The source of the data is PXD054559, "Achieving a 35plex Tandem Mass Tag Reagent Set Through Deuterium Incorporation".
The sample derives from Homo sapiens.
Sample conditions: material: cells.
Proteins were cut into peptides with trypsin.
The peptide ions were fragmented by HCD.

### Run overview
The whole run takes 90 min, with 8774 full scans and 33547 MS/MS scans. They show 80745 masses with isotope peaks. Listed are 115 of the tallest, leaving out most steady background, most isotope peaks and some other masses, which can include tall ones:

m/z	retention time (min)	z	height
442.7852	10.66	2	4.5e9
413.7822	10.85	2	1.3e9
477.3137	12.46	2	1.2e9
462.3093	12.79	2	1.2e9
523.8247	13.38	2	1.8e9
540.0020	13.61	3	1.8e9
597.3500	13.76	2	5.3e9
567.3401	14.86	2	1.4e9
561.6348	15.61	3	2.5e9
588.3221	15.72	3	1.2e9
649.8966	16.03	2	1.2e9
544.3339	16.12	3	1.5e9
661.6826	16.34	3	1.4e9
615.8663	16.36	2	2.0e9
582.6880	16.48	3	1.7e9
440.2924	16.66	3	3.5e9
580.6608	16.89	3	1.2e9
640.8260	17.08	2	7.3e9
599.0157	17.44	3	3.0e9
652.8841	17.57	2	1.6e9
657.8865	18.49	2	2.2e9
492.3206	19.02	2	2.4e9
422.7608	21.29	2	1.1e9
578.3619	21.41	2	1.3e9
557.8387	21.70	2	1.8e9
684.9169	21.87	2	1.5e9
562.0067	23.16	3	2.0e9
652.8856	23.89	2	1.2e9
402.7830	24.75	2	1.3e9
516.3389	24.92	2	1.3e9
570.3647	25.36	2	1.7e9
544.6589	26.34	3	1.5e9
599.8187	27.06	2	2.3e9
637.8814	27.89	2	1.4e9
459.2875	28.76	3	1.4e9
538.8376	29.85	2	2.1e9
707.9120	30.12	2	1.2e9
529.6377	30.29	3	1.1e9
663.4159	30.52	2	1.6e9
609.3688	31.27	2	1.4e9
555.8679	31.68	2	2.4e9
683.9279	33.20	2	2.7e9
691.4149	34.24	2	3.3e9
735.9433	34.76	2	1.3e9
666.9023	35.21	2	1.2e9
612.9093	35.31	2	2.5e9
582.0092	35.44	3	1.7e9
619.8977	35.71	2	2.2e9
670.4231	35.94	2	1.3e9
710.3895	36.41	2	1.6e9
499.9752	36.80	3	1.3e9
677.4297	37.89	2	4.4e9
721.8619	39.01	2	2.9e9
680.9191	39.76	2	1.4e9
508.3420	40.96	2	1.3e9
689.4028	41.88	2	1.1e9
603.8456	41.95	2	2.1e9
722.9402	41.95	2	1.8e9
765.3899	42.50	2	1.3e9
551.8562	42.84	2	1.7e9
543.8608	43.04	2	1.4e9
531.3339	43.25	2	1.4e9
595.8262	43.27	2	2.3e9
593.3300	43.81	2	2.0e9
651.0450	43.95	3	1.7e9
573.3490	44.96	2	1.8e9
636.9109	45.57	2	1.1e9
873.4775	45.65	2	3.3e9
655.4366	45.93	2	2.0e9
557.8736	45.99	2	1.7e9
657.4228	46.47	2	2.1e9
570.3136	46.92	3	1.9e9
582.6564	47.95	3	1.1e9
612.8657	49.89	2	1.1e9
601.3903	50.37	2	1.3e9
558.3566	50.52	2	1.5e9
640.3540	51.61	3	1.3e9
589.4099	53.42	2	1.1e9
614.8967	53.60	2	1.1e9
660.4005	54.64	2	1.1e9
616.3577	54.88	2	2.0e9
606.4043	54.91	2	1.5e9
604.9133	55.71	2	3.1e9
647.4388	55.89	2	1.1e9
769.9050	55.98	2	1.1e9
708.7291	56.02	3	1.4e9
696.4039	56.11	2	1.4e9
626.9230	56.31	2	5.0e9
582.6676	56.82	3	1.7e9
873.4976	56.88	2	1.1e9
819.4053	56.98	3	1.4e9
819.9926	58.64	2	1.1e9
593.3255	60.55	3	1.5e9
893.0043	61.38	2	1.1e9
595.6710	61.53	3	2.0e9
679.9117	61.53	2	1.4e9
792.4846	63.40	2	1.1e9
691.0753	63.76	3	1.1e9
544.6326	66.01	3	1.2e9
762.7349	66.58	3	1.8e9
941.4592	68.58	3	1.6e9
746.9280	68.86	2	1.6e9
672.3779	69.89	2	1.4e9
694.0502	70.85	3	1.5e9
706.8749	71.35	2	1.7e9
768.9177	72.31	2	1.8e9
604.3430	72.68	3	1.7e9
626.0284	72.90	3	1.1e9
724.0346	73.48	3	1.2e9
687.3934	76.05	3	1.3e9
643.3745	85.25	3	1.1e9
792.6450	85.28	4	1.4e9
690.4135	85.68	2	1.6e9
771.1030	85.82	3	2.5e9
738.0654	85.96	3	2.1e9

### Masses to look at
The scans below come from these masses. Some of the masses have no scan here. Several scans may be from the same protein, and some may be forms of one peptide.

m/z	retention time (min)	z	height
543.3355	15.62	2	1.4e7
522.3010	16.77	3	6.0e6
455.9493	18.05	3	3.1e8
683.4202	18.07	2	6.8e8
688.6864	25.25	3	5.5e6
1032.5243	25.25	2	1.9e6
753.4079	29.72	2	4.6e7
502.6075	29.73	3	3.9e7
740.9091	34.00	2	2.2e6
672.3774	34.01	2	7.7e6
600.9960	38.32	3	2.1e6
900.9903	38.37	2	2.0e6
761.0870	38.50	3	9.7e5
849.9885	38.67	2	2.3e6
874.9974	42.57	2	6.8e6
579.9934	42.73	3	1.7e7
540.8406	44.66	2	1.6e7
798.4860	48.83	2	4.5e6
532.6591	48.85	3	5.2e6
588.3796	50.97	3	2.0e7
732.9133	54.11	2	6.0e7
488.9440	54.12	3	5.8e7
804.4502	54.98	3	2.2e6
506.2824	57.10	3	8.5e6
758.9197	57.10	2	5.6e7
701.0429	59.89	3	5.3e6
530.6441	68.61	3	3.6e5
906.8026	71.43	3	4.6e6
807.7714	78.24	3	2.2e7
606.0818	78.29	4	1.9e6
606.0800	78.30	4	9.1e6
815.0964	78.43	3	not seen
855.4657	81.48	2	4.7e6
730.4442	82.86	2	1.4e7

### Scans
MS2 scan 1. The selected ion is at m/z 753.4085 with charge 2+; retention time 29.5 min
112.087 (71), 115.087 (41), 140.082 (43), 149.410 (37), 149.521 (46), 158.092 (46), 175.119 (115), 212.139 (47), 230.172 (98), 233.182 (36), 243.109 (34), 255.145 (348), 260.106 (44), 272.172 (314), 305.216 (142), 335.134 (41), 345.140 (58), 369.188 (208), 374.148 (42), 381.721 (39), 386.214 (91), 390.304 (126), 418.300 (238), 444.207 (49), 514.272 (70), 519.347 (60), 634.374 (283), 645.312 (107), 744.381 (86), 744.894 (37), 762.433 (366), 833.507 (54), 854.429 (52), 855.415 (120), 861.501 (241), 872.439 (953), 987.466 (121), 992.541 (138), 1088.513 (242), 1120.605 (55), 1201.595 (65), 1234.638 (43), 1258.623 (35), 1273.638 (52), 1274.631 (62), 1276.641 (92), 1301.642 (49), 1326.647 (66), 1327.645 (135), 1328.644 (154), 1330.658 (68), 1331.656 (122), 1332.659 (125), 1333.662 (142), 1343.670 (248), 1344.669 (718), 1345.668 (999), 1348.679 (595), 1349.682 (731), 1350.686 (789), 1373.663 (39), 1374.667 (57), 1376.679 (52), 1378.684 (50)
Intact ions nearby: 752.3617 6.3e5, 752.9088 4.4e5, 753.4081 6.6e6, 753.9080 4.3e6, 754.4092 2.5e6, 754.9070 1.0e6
Top hit: [TMTpro]-LTDQVMQNPR
How sure: 99%
Peak assignments: {"112.087": "R-NH3 immonium", "158.092": "y1-NH3", "175.119": "y1", "243.109": "int QN", "255.145": "y2-NH3", "260.106": "int MQ", "272.172": "y2", "305.216": "tag ion", "345.140": "int TDQ", "369.188": "y3-NH3", "374.148": "int MQN", "386.214": "y3", "390.304": "a1", "418.300": "b1", "444.207": "int TDQV", "514.272": "y4", "519.347": "b2", "634.374": "b3", "645.312": "y5", "744.381": "y6", "744.894": "p-NH3++", "762.433": "b4", "833.507": "a5", "855.415": "y7-NH3", "861.501": "b5", "872.439": "y7", "987.466": "y8", "992.541": "b6", "1088.513": "y9", "1120.605": "b7", "1234.638": "b8"}

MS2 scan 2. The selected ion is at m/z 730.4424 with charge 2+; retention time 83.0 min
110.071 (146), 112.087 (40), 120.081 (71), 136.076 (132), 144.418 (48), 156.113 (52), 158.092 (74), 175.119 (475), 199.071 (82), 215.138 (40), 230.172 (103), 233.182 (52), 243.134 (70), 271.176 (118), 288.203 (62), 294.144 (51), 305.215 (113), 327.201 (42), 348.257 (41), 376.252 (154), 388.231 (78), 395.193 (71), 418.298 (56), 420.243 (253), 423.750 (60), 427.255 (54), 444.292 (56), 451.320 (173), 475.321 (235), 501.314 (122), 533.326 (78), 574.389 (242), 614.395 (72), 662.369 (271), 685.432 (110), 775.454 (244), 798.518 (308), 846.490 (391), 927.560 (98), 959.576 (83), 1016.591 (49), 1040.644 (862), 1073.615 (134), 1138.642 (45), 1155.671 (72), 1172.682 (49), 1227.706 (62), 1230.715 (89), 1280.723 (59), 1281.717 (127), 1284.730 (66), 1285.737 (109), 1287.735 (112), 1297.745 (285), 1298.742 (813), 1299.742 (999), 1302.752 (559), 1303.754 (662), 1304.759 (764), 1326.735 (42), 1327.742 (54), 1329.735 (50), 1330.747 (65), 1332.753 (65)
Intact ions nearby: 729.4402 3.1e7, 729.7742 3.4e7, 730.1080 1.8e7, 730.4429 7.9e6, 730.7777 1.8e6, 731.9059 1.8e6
Top hit: [TMTpro]-DLELAIGGVLR
How sure: 99%
Peak assignments: {"112.087": "R-NH3 immonium", "158.092": "y1-NH3", "175.119": "y1", "271.176": "y2-NH3", "288.203": "y2", "305.215": "tag ion", "327.201": "int IGGV", "420.243": "b1", "427.255": "int LELA", "444.292": "y4", "501.314": "y5", "533.326": "b2", "614.395": "y6", "662.369": "b3", "685.432": "y7", "775.454": "b4", "798.518": "y8", "846.490": "b5", "927.560": "y9", "959.576": "b6", "1016.591": "b7", "1040.644": "y10", "1073.615": "b8", "1172.682": "b9"}

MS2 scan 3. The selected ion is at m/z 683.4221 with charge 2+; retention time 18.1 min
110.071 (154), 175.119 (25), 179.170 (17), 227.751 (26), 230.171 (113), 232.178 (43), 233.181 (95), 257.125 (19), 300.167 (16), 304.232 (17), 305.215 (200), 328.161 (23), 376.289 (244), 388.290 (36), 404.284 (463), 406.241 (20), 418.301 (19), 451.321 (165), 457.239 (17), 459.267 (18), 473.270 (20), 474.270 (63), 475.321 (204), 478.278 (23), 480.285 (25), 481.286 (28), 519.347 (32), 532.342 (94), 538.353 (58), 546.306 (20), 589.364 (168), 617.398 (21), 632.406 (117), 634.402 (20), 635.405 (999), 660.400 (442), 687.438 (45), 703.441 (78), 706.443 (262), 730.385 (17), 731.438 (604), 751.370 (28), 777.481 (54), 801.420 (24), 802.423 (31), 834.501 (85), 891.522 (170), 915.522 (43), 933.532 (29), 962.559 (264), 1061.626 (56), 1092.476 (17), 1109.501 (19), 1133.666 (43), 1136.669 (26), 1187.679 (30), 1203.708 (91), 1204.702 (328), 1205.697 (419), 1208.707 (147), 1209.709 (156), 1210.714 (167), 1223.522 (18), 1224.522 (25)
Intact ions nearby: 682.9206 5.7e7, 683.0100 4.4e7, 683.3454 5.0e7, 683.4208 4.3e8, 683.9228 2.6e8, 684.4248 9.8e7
Top hit: [TMTpro]-VAGGAAPSK[TMTpro]
How sure: 90%
Peak assignments: {"257.125": "int AGGA", "305.215": "tag ion", "376.289": "a1", "404.284": "b1", "451.321": "y1", "473.270": "y8-NH3++", "475.321": "b2", "532.342": "b3", "538.353": "y2", "589.364": "b4", "617.398": "y3-H2O", "632.406": "a5", "635.405": "y3", "660.400": "b5", "703.441": "a6", "706.443": "y4", "731.438": "b6", "777.481": "y5", "834.501": "y6", "891.522": "y7", "915.522": "b8", "962.559": "y8"}
Likely co-fragmented peptide: [TMTpro]-ITPAHDQNDYEVGQR [z=3] - y1 175.119, y4 459.267, b2 519.347, b4 687.438, y6 751.370, y10 1223.522

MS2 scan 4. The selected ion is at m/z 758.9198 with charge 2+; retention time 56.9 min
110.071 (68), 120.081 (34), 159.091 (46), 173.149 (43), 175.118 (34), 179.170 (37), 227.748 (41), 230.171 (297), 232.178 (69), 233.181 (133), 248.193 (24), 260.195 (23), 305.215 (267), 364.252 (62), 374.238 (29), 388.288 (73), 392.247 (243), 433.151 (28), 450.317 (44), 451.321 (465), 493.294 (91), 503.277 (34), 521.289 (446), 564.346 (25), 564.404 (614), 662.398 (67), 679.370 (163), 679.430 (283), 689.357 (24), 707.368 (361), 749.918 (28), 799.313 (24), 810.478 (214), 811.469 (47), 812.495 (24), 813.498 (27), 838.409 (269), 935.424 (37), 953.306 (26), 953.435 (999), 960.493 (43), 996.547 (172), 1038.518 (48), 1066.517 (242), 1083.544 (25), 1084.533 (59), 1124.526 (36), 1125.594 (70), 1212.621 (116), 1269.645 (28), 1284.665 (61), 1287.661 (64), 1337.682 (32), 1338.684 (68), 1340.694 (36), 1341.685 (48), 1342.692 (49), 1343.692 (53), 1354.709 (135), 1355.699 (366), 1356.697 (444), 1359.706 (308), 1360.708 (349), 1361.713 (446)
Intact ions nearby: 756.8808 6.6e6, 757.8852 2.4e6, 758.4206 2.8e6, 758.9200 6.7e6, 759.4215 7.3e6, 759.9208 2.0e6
Top hit: [TMTpro]-SEWMDLK[TMTpro]
How sure: 99%
Peak assignments: {"159.091": "W immonium", "305.215": "tag ion", "364.252": "a1", "392.247": "b1", "433.151": "int WMD", "451.321": "y1", "493.294": "a2", "503.277": "b2-H2O", "521.289": "b2", "564.404": "y2", "662.398": "y3-NH3", "679.370": "a3", "679.430": "y3", "689.357": "b3-H2O", "707.368": "b3", "749.918": "p-H2O++", "810.478": "y4", "838.409": "b4", "935.424": "b5-H2O", "953.435": "b5", "996.547": "y5", "1038.518": "a6", "1066.517": "b6", "1125.594": "y6"}

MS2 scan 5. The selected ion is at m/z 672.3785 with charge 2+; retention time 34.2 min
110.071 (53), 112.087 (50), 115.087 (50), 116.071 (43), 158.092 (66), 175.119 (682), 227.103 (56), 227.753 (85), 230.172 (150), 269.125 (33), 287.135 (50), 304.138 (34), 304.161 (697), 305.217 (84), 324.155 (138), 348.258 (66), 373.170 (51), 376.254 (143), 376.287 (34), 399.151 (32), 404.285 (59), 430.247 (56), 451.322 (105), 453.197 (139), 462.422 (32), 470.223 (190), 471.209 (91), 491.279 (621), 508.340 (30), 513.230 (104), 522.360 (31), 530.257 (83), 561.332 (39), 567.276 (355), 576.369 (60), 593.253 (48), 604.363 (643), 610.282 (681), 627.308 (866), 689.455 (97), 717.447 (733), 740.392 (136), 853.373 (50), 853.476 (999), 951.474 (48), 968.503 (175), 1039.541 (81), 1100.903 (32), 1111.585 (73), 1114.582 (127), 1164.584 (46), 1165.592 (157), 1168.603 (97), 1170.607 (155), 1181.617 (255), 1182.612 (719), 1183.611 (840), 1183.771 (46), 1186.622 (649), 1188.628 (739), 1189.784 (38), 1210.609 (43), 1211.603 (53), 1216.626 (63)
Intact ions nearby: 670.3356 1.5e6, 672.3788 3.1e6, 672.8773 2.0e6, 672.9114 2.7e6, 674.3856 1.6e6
Top hit: [TMTpro]-ADLLPPEER
How sure: 99%
Peak assignments: {"112.087": "R-NH3 immonium", "158.092": "y1-NH3", "175.119": "y1", "227.103": "int PE", "287.135": "y2-NH3", "304.161": "y2", "305.217": "tag ion", "324.155": "int PPE", "348.258": "a1", "376.254": "b1", "453.197": "int PPEE", "491.279": "b2", "513.230": "y4-NH3", "530.257": "y4", "576.369": "a3", "604.363": "b3", "610.282": "y5-NH3", "627.308": "y5", "689.455": "a4", "717.447": "b4", "740.392": "y6", "853.476": "y7", "951.474": "y8-NH3", "968.503": "y8"}

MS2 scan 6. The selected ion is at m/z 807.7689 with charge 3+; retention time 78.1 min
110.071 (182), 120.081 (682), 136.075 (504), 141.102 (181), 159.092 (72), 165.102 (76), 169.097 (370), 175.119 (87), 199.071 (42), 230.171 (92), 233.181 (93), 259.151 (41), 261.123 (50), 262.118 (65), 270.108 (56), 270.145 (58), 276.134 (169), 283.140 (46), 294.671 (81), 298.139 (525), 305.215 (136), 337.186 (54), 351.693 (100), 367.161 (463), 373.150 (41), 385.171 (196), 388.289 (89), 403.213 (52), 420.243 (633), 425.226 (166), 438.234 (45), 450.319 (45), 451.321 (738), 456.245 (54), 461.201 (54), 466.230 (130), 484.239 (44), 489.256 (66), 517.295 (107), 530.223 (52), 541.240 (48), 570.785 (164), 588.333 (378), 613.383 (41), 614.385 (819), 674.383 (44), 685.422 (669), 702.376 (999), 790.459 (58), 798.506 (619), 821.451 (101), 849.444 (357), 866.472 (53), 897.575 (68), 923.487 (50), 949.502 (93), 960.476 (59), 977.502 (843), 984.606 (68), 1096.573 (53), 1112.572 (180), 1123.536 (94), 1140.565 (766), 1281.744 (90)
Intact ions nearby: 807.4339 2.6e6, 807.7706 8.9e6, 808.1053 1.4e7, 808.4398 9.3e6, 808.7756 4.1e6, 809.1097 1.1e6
Top hit: [TMTpro]-DPANFQYPAESVLAYK[TMTpro]
How sure: 99%
Peak assignments: {"120.081": "F immonium", "136.075": "Y immonium", "141.102": "int PA-CO", "169.097": "int PA", "261.123": "int YP", "262.118": "int NF", "276.134": "int FQ", "283.140": "int PAN", "298.139": "int PAE", "305.215": "tag ion", "385.171": "int PAES", "420.243": "b1", "451.321": "y1", "461.201": "int YPAE", "484.239": "int PAESV", "517.295": "b2", "588.333": "b3", "614.385": "y2", "674.383": "a4", "685.422": "y3", "702.376": "b4", "798.506": "y4", "821.451": "a5", "849.444": "b5", "897.575": "y5", "949.502": "a6", "960.476": "b6-NH3", "977.502": "b6", "984.606": "y6", "1112.572": "a7", "1123.536": "b7-NH3", "1140.565": "b7", "1281.744": "y9"}

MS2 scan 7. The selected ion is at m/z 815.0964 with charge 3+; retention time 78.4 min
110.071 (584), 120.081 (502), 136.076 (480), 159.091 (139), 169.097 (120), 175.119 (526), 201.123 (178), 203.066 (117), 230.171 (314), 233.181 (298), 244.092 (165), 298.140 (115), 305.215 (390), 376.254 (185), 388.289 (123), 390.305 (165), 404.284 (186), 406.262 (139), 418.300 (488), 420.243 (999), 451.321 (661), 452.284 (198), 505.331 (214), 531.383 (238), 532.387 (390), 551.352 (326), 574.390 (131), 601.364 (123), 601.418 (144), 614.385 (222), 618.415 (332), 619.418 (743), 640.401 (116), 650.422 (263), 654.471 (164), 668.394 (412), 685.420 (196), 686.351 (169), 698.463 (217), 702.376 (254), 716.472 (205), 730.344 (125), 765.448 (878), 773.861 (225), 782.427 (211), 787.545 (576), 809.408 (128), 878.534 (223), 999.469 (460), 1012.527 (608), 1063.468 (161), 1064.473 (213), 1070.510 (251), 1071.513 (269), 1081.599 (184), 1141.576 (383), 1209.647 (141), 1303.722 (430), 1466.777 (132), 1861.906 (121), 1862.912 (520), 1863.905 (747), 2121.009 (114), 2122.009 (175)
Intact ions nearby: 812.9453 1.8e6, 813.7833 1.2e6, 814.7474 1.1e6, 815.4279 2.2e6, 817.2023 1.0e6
Top hit: [TMTpro]-DPANFQYPAESVLAYK[TMTpro] plus a sodium ion in place of a proton (+21.982 Da), site not determined
How sure: 40%
Peak assignments: {"120.081": "F immonium", "136.076": "Y immonium", "305.215": "tag ion", "420.243": "b1", "451.321": "y1", "614.385": "y2", "668.394": "y3-NH3", "685.420": "y3", "702.376": "b4", "1012.527": "y15++", "1303.722": "y9", "1466.777": "y10"}

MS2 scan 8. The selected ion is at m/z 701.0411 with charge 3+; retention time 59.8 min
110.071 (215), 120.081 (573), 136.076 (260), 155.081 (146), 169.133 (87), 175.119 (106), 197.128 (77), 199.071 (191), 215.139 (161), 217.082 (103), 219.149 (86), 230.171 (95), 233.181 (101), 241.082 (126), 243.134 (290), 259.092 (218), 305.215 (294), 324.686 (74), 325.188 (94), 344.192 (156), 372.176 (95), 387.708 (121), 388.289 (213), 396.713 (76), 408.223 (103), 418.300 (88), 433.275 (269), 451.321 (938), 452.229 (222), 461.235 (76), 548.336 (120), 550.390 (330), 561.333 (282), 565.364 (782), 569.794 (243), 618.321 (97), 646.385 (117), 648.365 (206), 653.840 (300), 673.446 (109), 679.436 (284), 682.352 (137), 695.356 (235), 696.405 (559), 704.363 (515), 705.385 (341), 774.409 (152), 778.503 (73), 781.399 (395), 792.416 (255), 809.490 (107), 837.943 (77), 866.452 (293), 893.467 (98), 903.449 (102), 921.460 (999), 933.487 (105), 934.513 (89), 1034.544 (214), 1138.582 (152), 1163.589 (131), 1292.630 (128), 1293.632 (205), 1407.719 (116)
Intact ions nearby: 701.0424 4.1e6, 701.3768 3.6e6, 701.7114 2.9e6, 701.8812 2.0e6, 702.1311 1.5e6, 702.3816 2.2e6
Top hit: [TMTpro]-QQSGSELEELMNK[TMTpro]
How sure: 99%
Peak assignments: {"199.071": "int SE-H2O", "215.139": "int EL-CO", "217.082": "int SE", "241.082": "int EE-H2O", "243.134": "int EL", "259.092": "int EE", "305.215": "tag ion", "372.176": "int ELE", "433.275": "b1", "451.321": "y1", "548.336": "y2-NH3", "561.333": "b2", "565.364": "y2", "648.365": "b3", "696.405": "y3", "705.385": "b4", "774.409": "b5-H2O", "792.416": "b5", "809.490": "y4", "893.467": "a6", "903.449": "b6-H2O", "921.460": "b6", "1034.544": "b7", "1163.589": "b8", "1292.630": "b9"}

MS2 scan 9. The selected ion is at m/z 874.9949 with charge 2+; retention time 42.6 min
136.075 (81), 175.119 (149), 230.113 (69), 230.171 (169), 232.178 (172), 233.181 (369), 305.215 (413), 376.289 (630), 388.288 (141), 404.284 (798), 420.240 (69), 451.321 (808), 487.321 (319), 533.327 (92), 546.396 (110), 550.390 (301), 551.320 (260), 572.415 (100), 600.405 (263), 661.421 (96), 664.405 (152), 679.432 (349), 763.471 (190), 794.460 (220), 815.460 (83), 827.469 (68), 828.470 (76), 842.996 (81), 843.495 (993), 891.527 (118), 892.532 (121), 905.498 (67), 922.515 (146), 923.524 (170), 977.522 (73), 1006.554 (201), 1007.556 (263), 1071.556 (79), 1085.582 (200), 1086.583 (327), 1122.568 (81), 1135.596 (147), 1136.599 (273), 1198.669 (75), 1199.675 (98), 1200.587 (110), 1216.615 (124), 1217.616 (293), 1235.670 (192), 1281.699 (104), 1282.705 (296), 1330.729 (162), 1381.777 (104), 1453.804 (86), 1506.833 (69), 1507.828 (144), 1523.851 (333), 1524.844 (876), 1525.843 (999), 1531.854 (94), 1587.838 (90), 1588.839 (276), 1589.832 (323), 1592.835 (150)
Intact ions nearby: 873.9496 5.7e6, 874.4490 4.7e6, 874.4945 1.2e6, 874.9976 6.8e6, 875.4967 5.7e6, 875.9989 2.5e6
Top hit: [TMTpro]-VM[Oxidation]IYQDEVK[TMTpro]
How sure: 99%
Peak assignments: {"136.075": "Y immonium", "305.215": "tag ion", "376.289": "a1", "404.284": "b1", "451.321": "y1", "487.321": "b2-CH4SO", "550.390": "y2", "551.320": "b2", "600.405": "b3-CH4SO", "661.421": "y3-H2O", "664.405": "b3", "679.432": "y3", "763.471": "b4-CH4SO", "794.460": "y4", "827.469": "b4", "842.996": "p-CH4SO++", "891.527": "b5-CH4SO", "892.532": "b5-CH4SO iso1", "905.498": "y5-NH3", "922.515": "y5", "923.524": "y5 iso1", "1006.554": "b6-CH4SO", "1085.582": "y6", "1135.596": "b7-CH4SO", "1198.669": "y7", "1199.675": "y7 iso1", "1281.699": "y8-CH4SO"}

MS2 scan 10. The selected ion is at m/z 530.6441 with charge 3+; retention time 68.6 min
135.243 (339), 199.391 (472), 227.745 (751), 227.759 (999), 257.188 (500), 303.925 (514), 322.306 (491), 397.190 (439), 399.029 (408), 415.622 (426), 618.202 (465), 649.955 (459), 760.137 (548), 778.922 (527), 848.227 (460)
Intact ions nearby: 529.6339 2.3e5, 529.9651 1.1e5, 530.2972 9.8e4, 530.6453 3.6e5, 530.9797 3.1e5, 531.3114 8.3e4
Top hit: unidentified

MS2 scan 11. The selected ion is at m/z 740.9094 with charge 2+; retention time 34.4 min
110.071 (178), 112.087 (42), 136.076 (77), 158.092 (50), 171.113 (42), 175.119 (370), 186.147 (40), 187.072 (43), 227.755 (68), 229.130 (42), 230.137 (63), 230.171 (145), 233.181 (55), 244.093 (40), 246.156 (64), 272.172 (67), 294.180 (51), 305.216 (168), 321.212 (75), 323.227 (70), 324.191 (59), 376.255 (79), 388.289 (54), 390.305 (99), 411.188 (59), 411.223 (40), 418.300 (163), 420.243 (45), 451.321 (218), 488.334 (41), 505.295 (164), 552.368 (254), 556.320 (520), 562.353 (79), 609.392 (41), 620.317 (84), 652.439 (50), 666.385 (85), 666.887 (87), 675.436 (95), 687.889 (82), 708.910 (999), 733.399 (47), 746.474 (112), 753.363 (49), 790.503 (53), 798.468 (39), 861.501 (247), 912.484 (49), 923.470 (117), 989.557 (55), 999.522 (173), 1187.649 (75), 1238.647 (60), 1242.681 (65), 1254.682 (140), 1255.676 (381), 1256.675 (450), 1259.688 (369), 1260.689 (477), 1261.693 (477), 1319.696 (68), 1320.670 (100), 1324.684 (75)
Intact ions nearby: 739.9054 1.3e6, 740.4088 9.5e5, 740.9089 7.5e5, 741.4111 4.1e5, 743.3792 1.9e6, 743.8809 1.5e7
Top hit: [TMTpro]-LSGLADQM[Oxidation]VAR
How sure: 99%
Peak assignments: {"112.087": "R-NH3 immonium", "158.092": "y1-NH3", "175.119": "y1", "229.130": "y2-NH3", "246.156": "y2", "305.216": "tag ion", "390.305": "a1", "418.300": "b1", "556.320": "y5-CH4SO", "562.353": "b3", "620.317": "y5", "675.436": "b4", "708.910": "p-CH4SO++", "746.474": "b5", "861.501": "b6", "989.557": "b7", "999.522": "y10-CH4SO"}

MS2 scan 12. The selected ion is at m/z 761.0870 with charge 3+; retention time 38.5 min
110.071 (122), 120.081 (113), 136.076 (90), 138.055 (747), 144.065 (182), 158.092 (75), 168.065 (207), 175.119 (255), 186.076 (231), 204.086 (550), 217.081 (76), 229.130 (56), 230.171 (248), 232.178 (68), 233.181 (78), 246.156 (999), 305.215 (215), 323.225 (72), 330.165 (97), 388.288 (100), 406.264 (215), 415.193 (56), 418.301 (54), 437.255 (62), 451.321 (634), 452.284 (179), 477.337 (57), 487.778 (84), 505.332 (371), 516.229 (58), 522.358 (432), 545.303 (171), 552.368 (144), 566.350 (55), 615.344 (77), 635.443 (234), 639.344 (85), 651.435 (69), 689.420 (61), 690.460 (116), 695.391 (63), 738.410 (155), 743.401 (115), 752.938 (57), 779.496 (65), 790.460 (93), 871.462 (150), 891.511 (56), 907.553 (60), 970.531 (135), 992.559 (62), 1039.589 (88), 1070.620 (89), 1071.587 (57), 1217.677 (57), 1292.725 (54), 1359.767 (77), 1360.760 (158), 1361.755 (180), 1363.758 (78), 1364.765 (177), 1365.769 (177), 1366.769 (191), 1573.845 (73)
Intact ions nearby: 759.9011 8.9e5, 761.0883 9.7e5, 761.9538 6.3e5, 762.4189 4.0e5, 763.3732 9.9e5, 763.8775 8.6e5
Top hit: [TMTpro]-TVPSTTTSSNYLAK[TMTpro] + O-linked sugar of composition HexNAc1 (+203.079 Da) (site open)
How sure: 90%
Peak assignments: {"136.076": "Y immonium", "138.055": "ox HexNAc fragment", "144.065": "ox HexNAc fragment", "168.065": "ox HexNAc-2H2O", "186.076": "ox HexNAc-H2O", "204.086": "ox HexNAc", "305.215": "tag ion", "406.264": "b1", "451.321": "y1", "477.337": "a2", "505.332": "b2", "522.358": "y2", "635.443": "y3", "689.420": "b4", "695.391": "y10++", "790.460": "b5", "891.511": "b6", "992.559": "b7", "1039.589": "Y0++", "1573.845": "y12"}

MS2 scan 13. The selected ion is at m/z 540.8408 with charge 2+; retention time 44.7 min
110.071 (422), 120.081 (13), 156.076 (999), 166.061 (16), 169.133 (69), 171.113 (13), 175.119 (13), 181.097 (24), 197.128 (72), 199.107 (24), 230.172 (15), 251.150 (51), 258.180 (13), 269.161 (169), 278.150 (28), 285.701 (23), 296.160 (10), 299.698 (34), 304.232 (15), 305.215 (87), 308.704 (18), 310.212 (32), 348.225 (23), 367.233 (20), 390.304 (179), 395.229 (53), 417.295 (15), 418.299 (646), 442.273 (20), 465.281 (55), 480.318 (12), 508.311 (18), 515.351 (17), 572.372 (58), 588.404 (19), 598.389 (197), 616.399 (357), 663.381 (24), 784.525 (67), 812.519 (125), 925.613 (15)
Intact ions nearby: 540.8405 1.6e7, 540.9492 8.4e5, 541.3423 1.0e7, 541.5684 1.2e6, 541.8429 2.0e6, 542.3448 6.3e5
Top hit: [TMTpro]-IPTPVIH
How sure: 95%
Peak assignments: {"110.071": "H immonium", "156.076": "y1", "169.133": "int PV-CO", "171.113": "int PT-CO", "181.097": "int PT-H2O", "197.128": "int PV", "199.107": "int PT", "251.150": "y2-H2O", "269.161": "y2", "278.150": "int PTP-H2O", "296.160": "int PTP", "305.215": "tag ion", "310.212": "int PVI", "390.304": "a1", "395.229": "int PTPV", "418.299": "b1", "465.281": "y4", "508.311": "int PTPVI", "515.351": "b2", "588.404": "a3", "598.389": "b3-H2O", "616.399": "b3", "663.381": "y6", "784.525": "a5", "812.519": "b5"}

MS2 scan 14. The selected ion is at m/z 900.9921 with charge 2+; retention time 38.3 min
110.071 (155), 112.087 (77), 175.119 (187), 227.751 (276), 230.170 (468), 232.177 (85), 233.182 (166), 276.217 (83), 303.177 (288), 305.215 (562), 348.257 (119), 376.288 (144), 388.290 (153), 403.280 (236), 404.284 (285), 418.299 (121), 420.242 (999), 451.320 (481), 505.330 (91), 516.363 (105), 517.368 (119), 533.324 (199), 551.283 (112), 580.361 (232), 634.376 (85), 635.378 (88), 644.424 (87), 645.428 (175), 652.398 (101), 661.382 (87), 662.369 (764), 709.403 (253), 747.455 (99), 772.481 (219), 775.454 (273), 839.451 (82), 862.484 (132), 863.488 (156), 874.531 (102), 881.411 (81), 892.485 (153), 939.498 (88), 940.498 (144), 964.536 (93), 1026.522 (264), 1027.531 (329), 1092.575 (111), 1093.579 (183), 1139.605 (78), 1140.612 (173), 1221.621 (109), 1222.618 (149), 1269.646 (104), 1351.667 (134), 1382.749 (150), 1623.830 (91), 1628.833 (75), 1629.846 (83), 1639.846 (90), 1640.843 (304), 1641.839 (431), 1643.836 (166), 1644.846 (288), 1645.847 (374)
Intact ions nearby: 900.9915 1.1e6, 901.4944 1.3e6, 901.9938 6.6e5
Top hit: [TMTpro]-DIEISTEEEK[TMTpro]
How sure: 99%
Peak assignments: {"305.215": "tag ion", "420.242": "b1", "451.320": "y1", "505.330": "a2", "533.324": "b2", "580.361": "y2", "634.376": "a3", "662.369": "b3", "709.403": "y3", "747.455": "a4", "775.454": "b4", "862.484": "b5", "892.485": "p-NH3++", "939.498": "y5", "1026.522": "y6", "1027.531": "y6 iso1", "1092.575": "b7", "1139.605": "y7", "1221.621": "b8", "1222.618": "b8 iso1"}

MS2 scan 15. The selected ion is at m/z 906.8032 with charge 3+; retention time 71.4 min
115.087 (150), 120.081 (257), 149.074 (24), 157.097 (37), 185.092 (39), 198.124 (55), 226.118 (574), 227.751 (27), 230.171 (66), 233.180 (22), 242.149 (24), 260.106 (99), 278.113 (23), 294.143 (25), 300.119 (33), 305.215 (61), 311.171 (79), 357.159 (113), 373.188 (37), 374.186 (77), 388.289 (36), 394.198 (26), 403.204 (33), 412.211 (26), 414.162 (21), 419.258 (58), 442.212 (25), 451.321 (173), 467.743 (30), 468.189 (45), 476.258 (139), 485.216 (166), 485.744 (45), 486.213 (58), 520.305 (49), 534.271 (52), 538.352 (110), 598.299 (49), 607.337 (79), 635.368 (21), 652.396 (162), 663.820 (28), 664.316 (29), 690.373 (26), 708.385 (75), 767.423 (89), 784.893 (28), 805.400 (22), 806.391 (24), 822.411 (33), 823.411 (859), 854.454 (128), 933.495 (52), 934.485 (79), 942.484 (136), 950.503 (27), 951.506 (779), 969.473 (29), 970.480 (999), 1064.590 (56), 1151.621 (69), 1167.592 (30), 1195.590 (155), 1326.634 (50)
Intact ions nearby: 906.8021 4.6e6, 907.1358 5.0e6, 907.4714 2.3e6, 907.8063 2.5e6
Top hit: [TMTpro]-NTSTDFPQMQLSLPSDNSK[TMTpro]
How sure: 99%
Peak assignments: {"120.081": "F immonium", "157.097": "int PS-CO", "185.092": "int PS", "198.124": "int PQ-CO", "226.118": "int PQ", "242.149": "int QL", "260.106": "int QM", "300.119": "int PSD", "305.215": "tag ion", "357.159": "int PQM", "373.188": "int FPQ", "414.162": "int PSDN", "419.258": "b1", "451.321": "y1", "467.743": "y6-NH3++", "476.258": "y6++", "485.216": "int PQMQ", "520.305": "b2", "538.352": "y2", "598.299": "int PQMQL", "607.337": "b3", "635.368": "y3-NH3", "652.396": "y3", "690.373": "b4-H2O", "708.385": "b4", "767.423": "y4", "805.400": "b5-H2O", "806.391": "b5-NH3", "823.411": "b5", "854.454": "y5", "933.495": "y6-H2O", "934.485": "y6-NH3", "942.484": "a6", "951.506": "y6", "970.480": "b6", "1064.590": "y7", "1151.621": "y8", "1167.592": "a8", "1195.590": "b8", "1326.634": "b9"}

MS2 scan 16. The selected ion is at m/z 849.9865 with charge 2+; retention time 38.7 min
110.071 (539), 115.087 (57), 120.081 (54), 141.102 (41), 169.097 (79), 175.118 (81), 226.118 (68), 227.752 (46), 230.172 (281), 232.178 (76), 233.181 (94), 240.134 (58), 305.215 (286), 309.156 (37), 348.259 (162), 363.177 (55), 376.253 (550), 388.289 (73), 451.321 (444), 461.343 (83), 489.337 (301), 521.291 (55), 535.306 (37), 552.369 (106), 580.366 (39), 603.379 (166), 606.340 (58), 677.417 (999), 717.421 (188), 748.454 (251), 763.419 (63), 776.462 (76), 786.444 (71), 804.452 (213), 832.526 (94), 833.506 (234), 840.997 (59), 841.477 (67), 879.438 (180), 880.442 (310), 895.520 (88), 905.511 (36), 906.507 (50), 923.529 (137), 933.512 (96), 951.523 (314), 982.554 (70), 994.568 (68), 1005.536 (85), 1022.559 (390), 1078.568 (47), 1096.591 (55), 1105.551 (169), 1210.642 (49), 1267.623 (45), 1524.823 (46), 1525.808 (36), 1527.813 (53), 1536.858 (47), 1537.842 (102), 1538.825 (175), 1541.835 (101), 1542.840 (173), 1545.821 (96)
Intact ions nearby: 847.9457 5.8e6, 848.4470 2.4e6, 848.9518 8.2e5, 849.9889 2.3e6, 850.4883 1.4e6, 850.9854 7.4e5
Top hit: [TMTpro]-AINNSFAPEK[TMTpro]
How sure: 99%
Peak assignments: {"120.081": "F immonium", "141.102": "int AP-CO", "169.097": "int AP", "305.215": "tag ion", "348.259": "a1", "376.253": "b1", "451.321": "y1", "461.343": "a2", "489.337": "b2", "580.366": "y2", "603.379": "b3", "677.417": "y3", "717.421": "b4", "748.454": "y4", "776.462": "a5", "786.444": "b5-H2O", "804.452": "b5", "841.477": "p-NH3++", "895.520": "y5", "923.529": "a6", "933.512": "b6-H2O", "951.523": "b6", "982.554": "y6", "994.568": "a7", "1005.536": "b7-NH3", "1022.559": "b7", "1096.591": "y7", "1210.642": "y8"}

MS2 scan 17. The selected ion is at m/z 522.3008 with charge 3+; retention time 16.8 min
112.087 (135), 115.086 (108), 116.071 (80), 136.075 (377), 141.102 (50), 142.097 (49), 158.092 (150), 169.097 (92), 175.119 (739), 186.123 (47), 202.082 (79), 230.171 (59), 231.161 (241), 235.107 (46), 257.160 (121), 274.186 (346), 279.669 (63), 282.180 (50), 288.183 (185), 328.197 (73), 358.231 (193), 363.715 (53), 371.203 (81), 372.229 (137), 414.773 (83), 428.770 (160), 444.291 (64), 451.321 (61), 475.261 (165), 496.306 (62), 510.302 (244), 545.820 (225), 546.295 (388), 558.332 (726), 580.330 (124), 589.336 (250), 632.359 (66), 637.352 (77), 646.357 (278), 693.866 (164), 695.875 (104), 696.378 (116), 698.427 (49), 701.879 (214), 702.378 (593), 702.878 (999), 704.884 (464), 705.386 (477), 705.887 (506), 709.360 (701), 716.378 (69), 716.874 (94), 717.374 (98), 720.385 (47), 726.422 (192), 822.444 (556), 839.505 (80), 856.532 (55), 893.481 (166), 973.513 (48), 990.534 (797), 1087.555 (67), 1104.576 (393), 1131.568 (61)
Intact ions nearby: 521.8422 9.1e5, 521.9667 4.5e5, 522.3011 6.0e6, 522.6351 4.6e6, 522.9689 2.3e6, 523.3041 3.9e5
Top hit: [TMTpro]-RNPALYASNVR
How sure: 99%
Peak assignments: {"112.087": "R-NH3 immonium", "136.075": "Y immonium", "141.102": "int PA-CO", "158.092": "y1-NH3", "169.097": "int PA", "175.119": "y1", "202.082": "int SN", "231.161": "b1++", "235.107": "int YA", "257.160": "y2-NH3", "274.186": "y2", "279.669": "b2-NH3++", "282.180": "int PAL", "288.183": "b2++", "328.197": "b3-NH3++", "363.715": "b4-NH3++", "371.203": "y3-NH3", "372.229": "b4++", "428.770": "b5++", "475.261": "y4", "510.302": "b6++", "545.820": "b7++", "546.295": "y5", "558.332": "b2-NH3", "580.330": "b8-H2O++", "589.336": "b8++", "637.352": "b9-H2O++", "646.357": "b9++", "709.360": "y6", "726.422": "b4-NH3", "822.444": "y7", "839.505": "b5-NH3", "856.532": "b5", "893.481": "y8", "973.513": "y9-NH3", "990.534": "y9", "1087.555": "y10-NH3", "1104.576": "y10"}

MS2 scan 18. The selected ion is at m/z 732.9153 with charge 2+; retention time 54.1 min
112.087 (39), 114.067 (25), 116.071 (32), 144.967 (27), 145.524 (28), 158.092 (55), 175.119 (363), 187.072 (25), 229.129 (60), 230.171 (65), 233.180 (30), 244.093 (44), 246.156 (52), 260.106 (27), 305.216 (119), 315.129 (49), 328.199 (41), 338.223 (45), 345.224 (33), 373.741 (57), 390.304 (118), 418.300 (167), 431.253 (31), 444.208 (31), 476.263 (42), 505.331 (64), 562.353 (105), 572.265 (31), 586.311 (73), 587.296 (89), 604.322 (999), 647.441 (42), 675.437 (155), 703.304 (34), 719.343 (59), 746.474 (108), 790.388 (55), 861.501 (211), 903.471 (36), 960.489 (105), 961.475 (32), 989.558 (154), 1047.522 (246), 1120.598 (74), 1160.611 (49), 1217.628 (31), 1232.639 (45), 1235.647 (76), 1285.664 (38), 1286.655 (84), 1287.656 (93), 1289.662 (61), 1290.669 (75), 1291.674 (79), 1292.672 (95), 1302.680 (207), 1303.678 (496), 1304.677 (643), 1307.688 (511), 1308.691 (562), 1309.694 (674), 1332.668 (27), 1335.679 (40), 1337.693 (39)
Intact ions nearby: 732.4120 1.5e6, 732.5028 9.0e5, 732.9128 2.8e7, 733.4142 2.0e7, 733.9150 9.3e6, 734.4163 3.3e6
Compared with scan 11, the neutral mass is about 15.99 Da lighter. Shared peaks include scan 11's b1, b3, b4, b5, b6, b7, y1 and y2. Moved by the same mass: scan 11's y5 to 604.322.
Top hit: [TMTpro]-LSGLADQMVAR
How sure: 99%
Peak assignments: {"112.087": "R-NH3 immonium", "158.092": "y1-NH3", "175.119": "y1", "187.072": "int AD", "229.129": "y2-NH3", "244.093": "int DQ", "246.156": "y2", "260.106": "int QM", "305.216": "tag ion", "315.129": "int ADQ", "328.199": "y3-NH3", "345.224": "y3", "390.304": "a1", "418.300": "b1", "476.263": "y4", "505.331": "b2", "562.353": "b3", "587.296": "y5-NH3", "604.322": "y5", "647.441": "a4", "675.437": "b4", "719.343": "y6", "746.474": "b5", "790.388": "y7", "861.501": "b6", "903.471": "y8", "960.489": "y9", "989.558": "b7", "1047.522": "y10", "1120.598": "b8"}

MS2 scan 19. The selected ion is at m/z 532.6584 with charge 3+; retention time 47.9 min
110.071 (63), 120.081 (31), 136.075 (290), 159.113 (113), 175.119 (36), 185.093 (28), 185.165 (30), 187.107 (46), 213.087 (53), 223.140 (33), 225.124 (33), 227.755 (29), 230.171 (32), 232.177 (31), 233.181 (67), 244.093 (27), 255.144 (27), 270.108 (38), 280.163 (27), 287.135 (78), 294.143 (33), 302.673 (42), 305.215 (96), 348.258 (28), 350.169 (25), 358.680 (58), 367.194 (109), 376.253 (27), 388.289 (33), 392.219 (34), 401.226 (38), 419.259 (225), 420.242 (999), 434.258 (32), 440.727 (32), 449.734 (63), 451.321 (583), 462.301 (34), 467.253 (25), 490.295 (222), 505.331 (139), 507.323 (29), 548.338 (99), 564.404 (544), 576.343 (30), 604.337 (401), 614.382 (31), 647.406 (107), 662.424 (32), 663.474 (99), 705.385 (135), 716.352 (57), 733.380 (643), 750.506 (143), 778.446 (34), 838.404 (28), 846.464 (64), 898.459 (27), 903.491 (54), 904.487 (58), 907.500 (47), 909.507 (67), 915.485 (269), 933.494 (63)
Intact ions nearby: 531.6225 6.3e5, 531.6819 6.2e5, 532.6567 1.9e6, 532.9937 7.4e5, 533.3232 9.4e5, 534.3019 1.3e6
Top hit: [TMTpro]-NANELSVLK[TMTpro]
How sure: 99%
Peak assignments: {"159.113": "int SV-CO", "187.107": "int SV", "244.093": "int NE", "305.215": "tag ion", "419.259": "b1", "451.321": "y1", "462.301": "a2", "490.295": "b2", "564.404": "y2", "576.343": "a3", "604.337": "b3", "663.474": "y3", "705.385": "a4", "716.352": "b4-NH3", "733.380": "b4", "750.506": "y4", "846.464": "b5", "915.485": "b6-H2O", "933.494": "b6"}

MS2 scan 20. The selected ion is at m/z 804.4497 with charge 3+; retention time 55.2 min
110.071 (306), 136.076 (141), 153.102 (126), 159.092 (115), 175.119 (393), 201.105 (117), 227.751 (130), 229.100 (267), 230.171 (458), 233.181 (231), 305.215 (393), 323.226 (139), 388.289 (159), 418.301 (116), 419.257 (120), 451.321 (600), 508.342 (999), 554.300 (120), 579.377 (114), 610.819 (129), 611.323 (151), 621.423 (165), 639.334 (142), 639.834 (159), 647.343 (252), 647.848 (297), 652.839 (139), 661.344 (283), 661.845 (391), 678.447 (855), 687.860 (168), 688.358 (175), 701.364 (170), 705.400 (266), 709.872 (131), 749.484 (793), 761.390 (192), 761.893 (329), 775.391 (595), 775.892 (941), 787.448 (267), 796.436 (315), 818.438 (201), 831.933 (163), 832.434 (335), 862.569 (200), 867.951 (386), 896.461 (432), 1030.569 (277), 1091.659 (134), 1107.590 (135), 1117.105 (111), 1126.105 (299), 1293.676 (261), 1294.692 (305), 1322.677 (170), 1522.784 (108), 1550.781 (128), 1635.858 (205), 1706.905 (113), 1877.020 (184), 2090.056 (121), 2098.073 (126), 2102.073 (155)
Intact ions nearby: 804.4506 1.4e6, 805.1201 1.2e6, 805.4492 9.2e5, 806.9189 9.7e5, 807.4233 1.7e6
Top hit: [TMTpro]-NFRPGTENTPMIAGLGK[TMTpro]
How sure: 99%
Peak assignments: {"305.215": "tag ion", "419.257": "b1", "451.321": "y1", "508.342": "y2", "610.819": "b8++", "611.323": "b8++ iso1", "621.423": "y3", "661.344": "b9++", "661.845": "b9++ iso1", "678.447": "y4", "701.364": "b10-NH3++", "705.400": "b3-NH3", "709.872": "b10++", "749.484": "y5", "775.391": "b11++", "775.892": "b11++ iso1", "831.933": "b12++", "862.569": "y6"}

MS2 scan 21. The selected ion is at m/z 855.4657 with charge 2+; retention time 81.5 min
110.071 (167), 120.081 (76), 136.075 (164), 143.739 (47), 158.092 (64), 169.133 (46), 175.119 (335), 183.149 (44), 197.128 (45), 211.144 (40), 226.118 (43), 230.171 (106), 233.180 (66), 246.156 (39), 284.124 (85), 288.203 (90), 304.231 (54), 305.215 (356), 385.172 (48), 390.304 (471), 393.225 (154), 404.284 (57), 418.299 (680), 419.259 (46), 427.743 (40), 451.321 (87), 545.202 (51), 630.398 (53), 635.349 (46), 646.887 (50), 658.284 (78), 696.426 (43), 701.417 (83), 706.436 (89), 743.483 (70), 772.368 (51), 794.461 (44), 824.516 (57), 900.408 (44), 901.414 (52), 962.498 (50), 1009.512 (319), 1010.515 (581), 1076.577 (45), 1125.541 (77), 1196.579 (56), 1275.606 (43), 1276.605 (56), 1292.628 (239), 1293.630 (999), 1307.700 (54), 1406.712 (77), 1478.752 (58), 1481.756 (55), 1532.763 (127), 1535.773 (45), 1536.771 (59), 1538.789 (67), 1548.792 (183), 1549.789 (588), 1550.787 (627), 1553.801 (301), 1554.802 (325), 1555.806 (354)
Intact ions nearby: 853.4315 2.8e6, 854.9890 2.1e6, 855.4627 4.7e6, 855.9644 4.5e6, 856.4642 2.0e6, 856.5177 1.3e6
Top hit: [TMTpro]-LPADTC[Carbamidomethyl]LLEFAR
How sure: 99%
Peak assignments: {"120.081": "F immonium", "158.092": "y1-NH3", "175.119": "y1", "246.156": "y2", "284.124": "int PAD", "305.215": "tag ion", "385.172": "int PADT", "390.304": "a1", "393.225": "y3", "418.299": "b1", "545.202": "int PADTC[Carbamidomethyl]", "635.349": "y5", "658.284": "int PADTC[Carbamidomethyl]L", "701.417": "b4", "962.498": "b6", "1009.512": "y8", "1275.606": "y11-NH3", "1276.605": "y11-NH3 iso1", "1292.628": "y11"}

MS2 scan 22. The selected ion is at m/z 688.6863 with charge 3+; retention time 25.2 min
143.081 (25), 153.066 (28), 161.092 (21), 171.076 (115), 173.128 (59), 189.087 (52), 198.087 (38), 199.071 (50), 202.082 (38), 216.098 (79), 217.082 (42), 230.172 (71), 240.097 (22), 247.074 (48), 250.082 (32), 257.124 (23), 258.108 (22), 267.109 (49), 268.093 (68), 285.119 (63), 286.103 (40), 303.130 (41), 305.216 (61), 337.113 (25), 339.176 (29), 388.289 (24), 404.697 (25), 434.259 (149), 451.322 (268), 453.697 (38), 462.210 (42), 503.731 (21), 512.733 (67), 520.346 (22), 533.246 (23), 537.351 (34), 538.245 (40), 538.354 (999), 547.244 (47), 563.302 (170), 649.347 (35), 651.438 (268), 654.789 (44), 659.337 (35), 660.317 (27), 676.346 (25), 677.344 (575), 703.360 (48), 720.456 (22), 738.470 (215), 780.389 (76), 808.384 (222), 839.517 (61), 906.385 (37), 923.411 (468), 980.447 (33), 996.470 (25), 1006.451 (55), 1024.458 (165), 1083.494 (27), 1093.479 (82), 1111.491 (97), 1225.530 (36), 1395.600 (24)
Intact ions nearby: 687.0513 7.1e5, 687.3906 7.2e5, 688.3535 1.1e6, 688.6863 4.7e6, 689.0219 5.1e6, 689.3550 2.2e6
Top hit: [TMTpro]-EENMDTSNTSISK[TMTpro]
How sure: 99%
Peak assignments: {"161.092": "int TS-CO", "171.076": "int TS-H2O", "189.087": "int TS", "198.087": "int NT-H2O", "199.071": "int DT-H2O", "202.082": "int SN", "216.098": "int NT", "217.082": "int DT", "247.074": "int MD", "285.119": "int TSN-H2O", "303.130": "int TSN", "305.216": "tag ion", "434.259": "b1", "451.322": "y1", "520.346": "y2-H2O", "538.354": "y2", "563.302": "b2", "649.347": "a3", "651.438": "y3", "659.337": "b3-H2O", "660.317": "b3-NH3", "677.344": "b3", "720.456": "y4-H2O", "738.470": "y4", "780.389": "a4", "808.384": "b4", "839.517": "y5", "906.385": "b5-NH3", "923.411": "b5", "996.470": "a6", "1006.451": "b6-H2O", "1024.458": "b6", "1083.494": "a7", "1093.479": "b7-H2O", "1111.491": "b7", "1225.530": "b8", "1395.600": "b10-H2O"}

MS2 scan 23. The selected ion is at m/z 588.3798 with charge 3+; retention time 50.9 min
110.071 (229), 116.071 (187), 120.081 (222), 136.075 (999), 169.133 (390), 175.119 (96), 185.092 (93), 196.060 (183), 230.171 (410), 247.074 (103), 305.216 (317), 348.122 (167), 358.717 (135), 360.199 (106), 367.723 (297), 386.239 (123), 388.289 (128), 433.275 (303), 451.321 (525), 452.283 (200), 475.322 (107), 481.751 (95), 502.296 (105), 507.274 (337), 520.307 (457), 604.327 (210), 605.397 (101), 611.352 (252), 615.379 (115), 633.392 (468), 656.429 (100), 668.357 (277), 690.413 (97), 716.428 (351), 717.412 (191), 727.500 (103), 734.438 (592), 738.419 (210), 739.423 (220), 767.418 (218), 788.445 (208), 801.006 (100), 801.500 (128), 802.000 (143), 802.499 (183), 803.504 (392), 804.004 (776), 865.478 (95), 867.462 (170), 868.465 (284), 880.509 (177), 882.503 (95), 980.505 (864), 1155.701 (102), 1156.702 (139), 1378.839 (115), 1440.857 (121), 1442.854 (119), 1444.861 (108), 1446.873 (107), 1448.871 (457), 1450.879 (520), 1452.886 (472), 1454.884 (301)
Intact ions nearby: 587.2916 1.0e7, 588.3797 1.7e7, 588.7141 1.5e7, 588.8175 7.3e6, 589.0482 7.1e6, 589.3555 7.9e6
Top hit: [TMTpro]-FDISLK[TMTpro]K[TMTpro]
How sure: 90%
Peak assignments: {"120.081": "F immonium", "305.216": "tag ion", "451.321": "y1", "452.283": "b1", "656.429": "y6++", "880.509": "b5"}

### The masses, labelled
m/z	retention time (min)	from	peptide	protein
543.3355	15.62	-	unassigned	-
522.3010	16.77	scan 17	[TMTpro]-RNPALYASNVR	LPCAT1
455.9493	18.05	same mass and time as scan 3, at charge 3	[TMTpro]-VAGGAAPSK[TMTpro]	-
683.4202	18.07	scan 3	[TMTpro]-VAGGAAPSK[TMTpro]	-
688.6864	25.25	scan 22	[TMTpro]-EENMDTSNTSISK[TMTpro]	LARP7
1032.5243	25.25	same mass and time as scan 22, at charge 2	[TMTpro]-EENMDTSNTSISK[TMTpro]	LARP7
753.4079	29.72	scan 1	[TMTpro]-LTDQVMQNPR	NAP1L4
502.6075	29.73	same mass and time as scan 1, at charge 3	[TMTpro]-LTDQVMQNPR	NAP1L4
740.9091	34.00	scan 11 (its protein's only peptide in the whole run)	[TMTpro]-LSGLADQM[Oxidation]VAR	CD2BP2 (rests on one peptide)
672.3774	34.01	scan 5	[TMTpro]-ADLLPPEER	ECSIT
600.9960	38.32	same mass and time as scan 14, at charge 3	[TMTpro]-DIEISTEEEK[TMTpro]	LARP7
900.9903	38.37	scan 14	[TMTpro]-DIEISTEEEK[TMTpro]	LARP7
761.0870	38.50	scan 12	[TMTpro]-TVPSTTTSSNYLAK[TMTpro] with O-linked sugar of composition HexNAc1 (+203.079 Da) (unlocalised)	UBN2
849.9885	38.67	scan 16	[TMTpro]-AINNSFAPEK[TMTpro]	DNA2
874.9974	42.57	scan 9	[TMTpro]-VM[Oxidation]IYQDEVK[TMTpro]	CAVIN1
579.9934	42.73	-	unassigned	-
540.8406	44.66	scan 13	[TMTpro]-IPTPVIH	CKMT1A
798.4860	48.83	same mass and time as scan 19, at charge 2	[TMTpro]-NANELSVLK[TMTpro]	EPS8L2
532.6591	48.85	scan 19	[TMTpro]-NANELSVLK[TMTpro]	EPS8L2
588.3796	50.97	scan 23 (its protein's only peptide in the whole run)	[TMTpro]-FDISLK[TMTpro]K[TMTpro]	HM13 (rests on one peptide)
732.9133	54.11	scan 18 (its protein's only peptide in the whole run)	[TMTpro]-LSGLADQMVAR	CD2BP2 (rests on one peptide)
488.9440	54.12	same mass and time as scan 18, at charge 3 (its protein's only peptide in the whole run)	[TMTpro]-LSGLADQMVAR	CD2BP2 (rests on one peptide)
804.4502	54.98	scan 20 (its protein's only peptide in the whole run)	[TMTpro]-NFRPGTENTPMIAGLGK[TMTpro]	SCLY (rests on one peptide)
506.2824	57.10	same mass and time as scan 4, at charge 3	[TMTpro]-SEWMDLK[TMTpro]	LARP7
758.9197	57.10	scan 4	[TMTpro]-SEWMDLK[TMTpro]	LARP7
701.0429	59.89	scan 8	[TMTpro]-QQSGSELEELMNK[TMTpro]	EPS8L2
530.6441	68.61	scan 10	unassigned	-
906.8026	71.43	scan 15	[TMTpro]-NTSTDFPQMQLSLPSDNSK[TMTpro]	DNA2
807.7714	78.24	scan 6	[TMTpro]-DPANFQYPAESVLAYK[TMTpro]	NQO1
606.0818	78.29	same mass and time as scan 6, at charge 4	[TMTpro]-DPANFQYPAESVLAYK[TMTpro]	NQO1
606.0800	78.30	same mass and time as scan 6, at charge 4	[TMTpro]-DPANFQYPAESVLAYK[TMTpro]	NQO1
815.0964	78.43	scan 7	[TMTpro]-DPANFQYPAESVLAYK[TMTpro] and a sodium ion in place of a proton (+21.982 Da), position not fixed by the fragments (only a guess)	NQO1, if the peptide is right
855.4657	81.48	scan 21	[TMTpro]-LPADTC[Carbamidomethyl]LLEFAR	LPCAT1
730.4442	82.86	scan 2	[TMTpro]-DLELAIGGVLR	NCOA4

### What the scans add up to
- Scans 4, 14 and 22: 3 peptides of La-related protein 7 (LARP7, Q4G0J3). These scans cover residues 238-250, 333-342 and 382-388 of its 582 residues.
- Scans 8 and 19: 2 peptides of Epidermal growth factor receptor kinase substrate 8-like protein 2 (EPS8L2, Q9H6S3). These scans cover residues 507-515 and 691-703 of its 715 residues.
- Scans 15 and 16: 2 peptides of DNA replication ATP-dependent helicase/nuclease DNA2 (DNA2, P51530). These scans cover residues 169-178 and 228-246 of its 1060 residues.
- Scans 17 and 21: 2 peptides of Lysophosphatidylcholine acyltransferase 1 (LPCAT1, Q8NF37). These scans cover residues 285-295 and 325-336 of its 534 residues.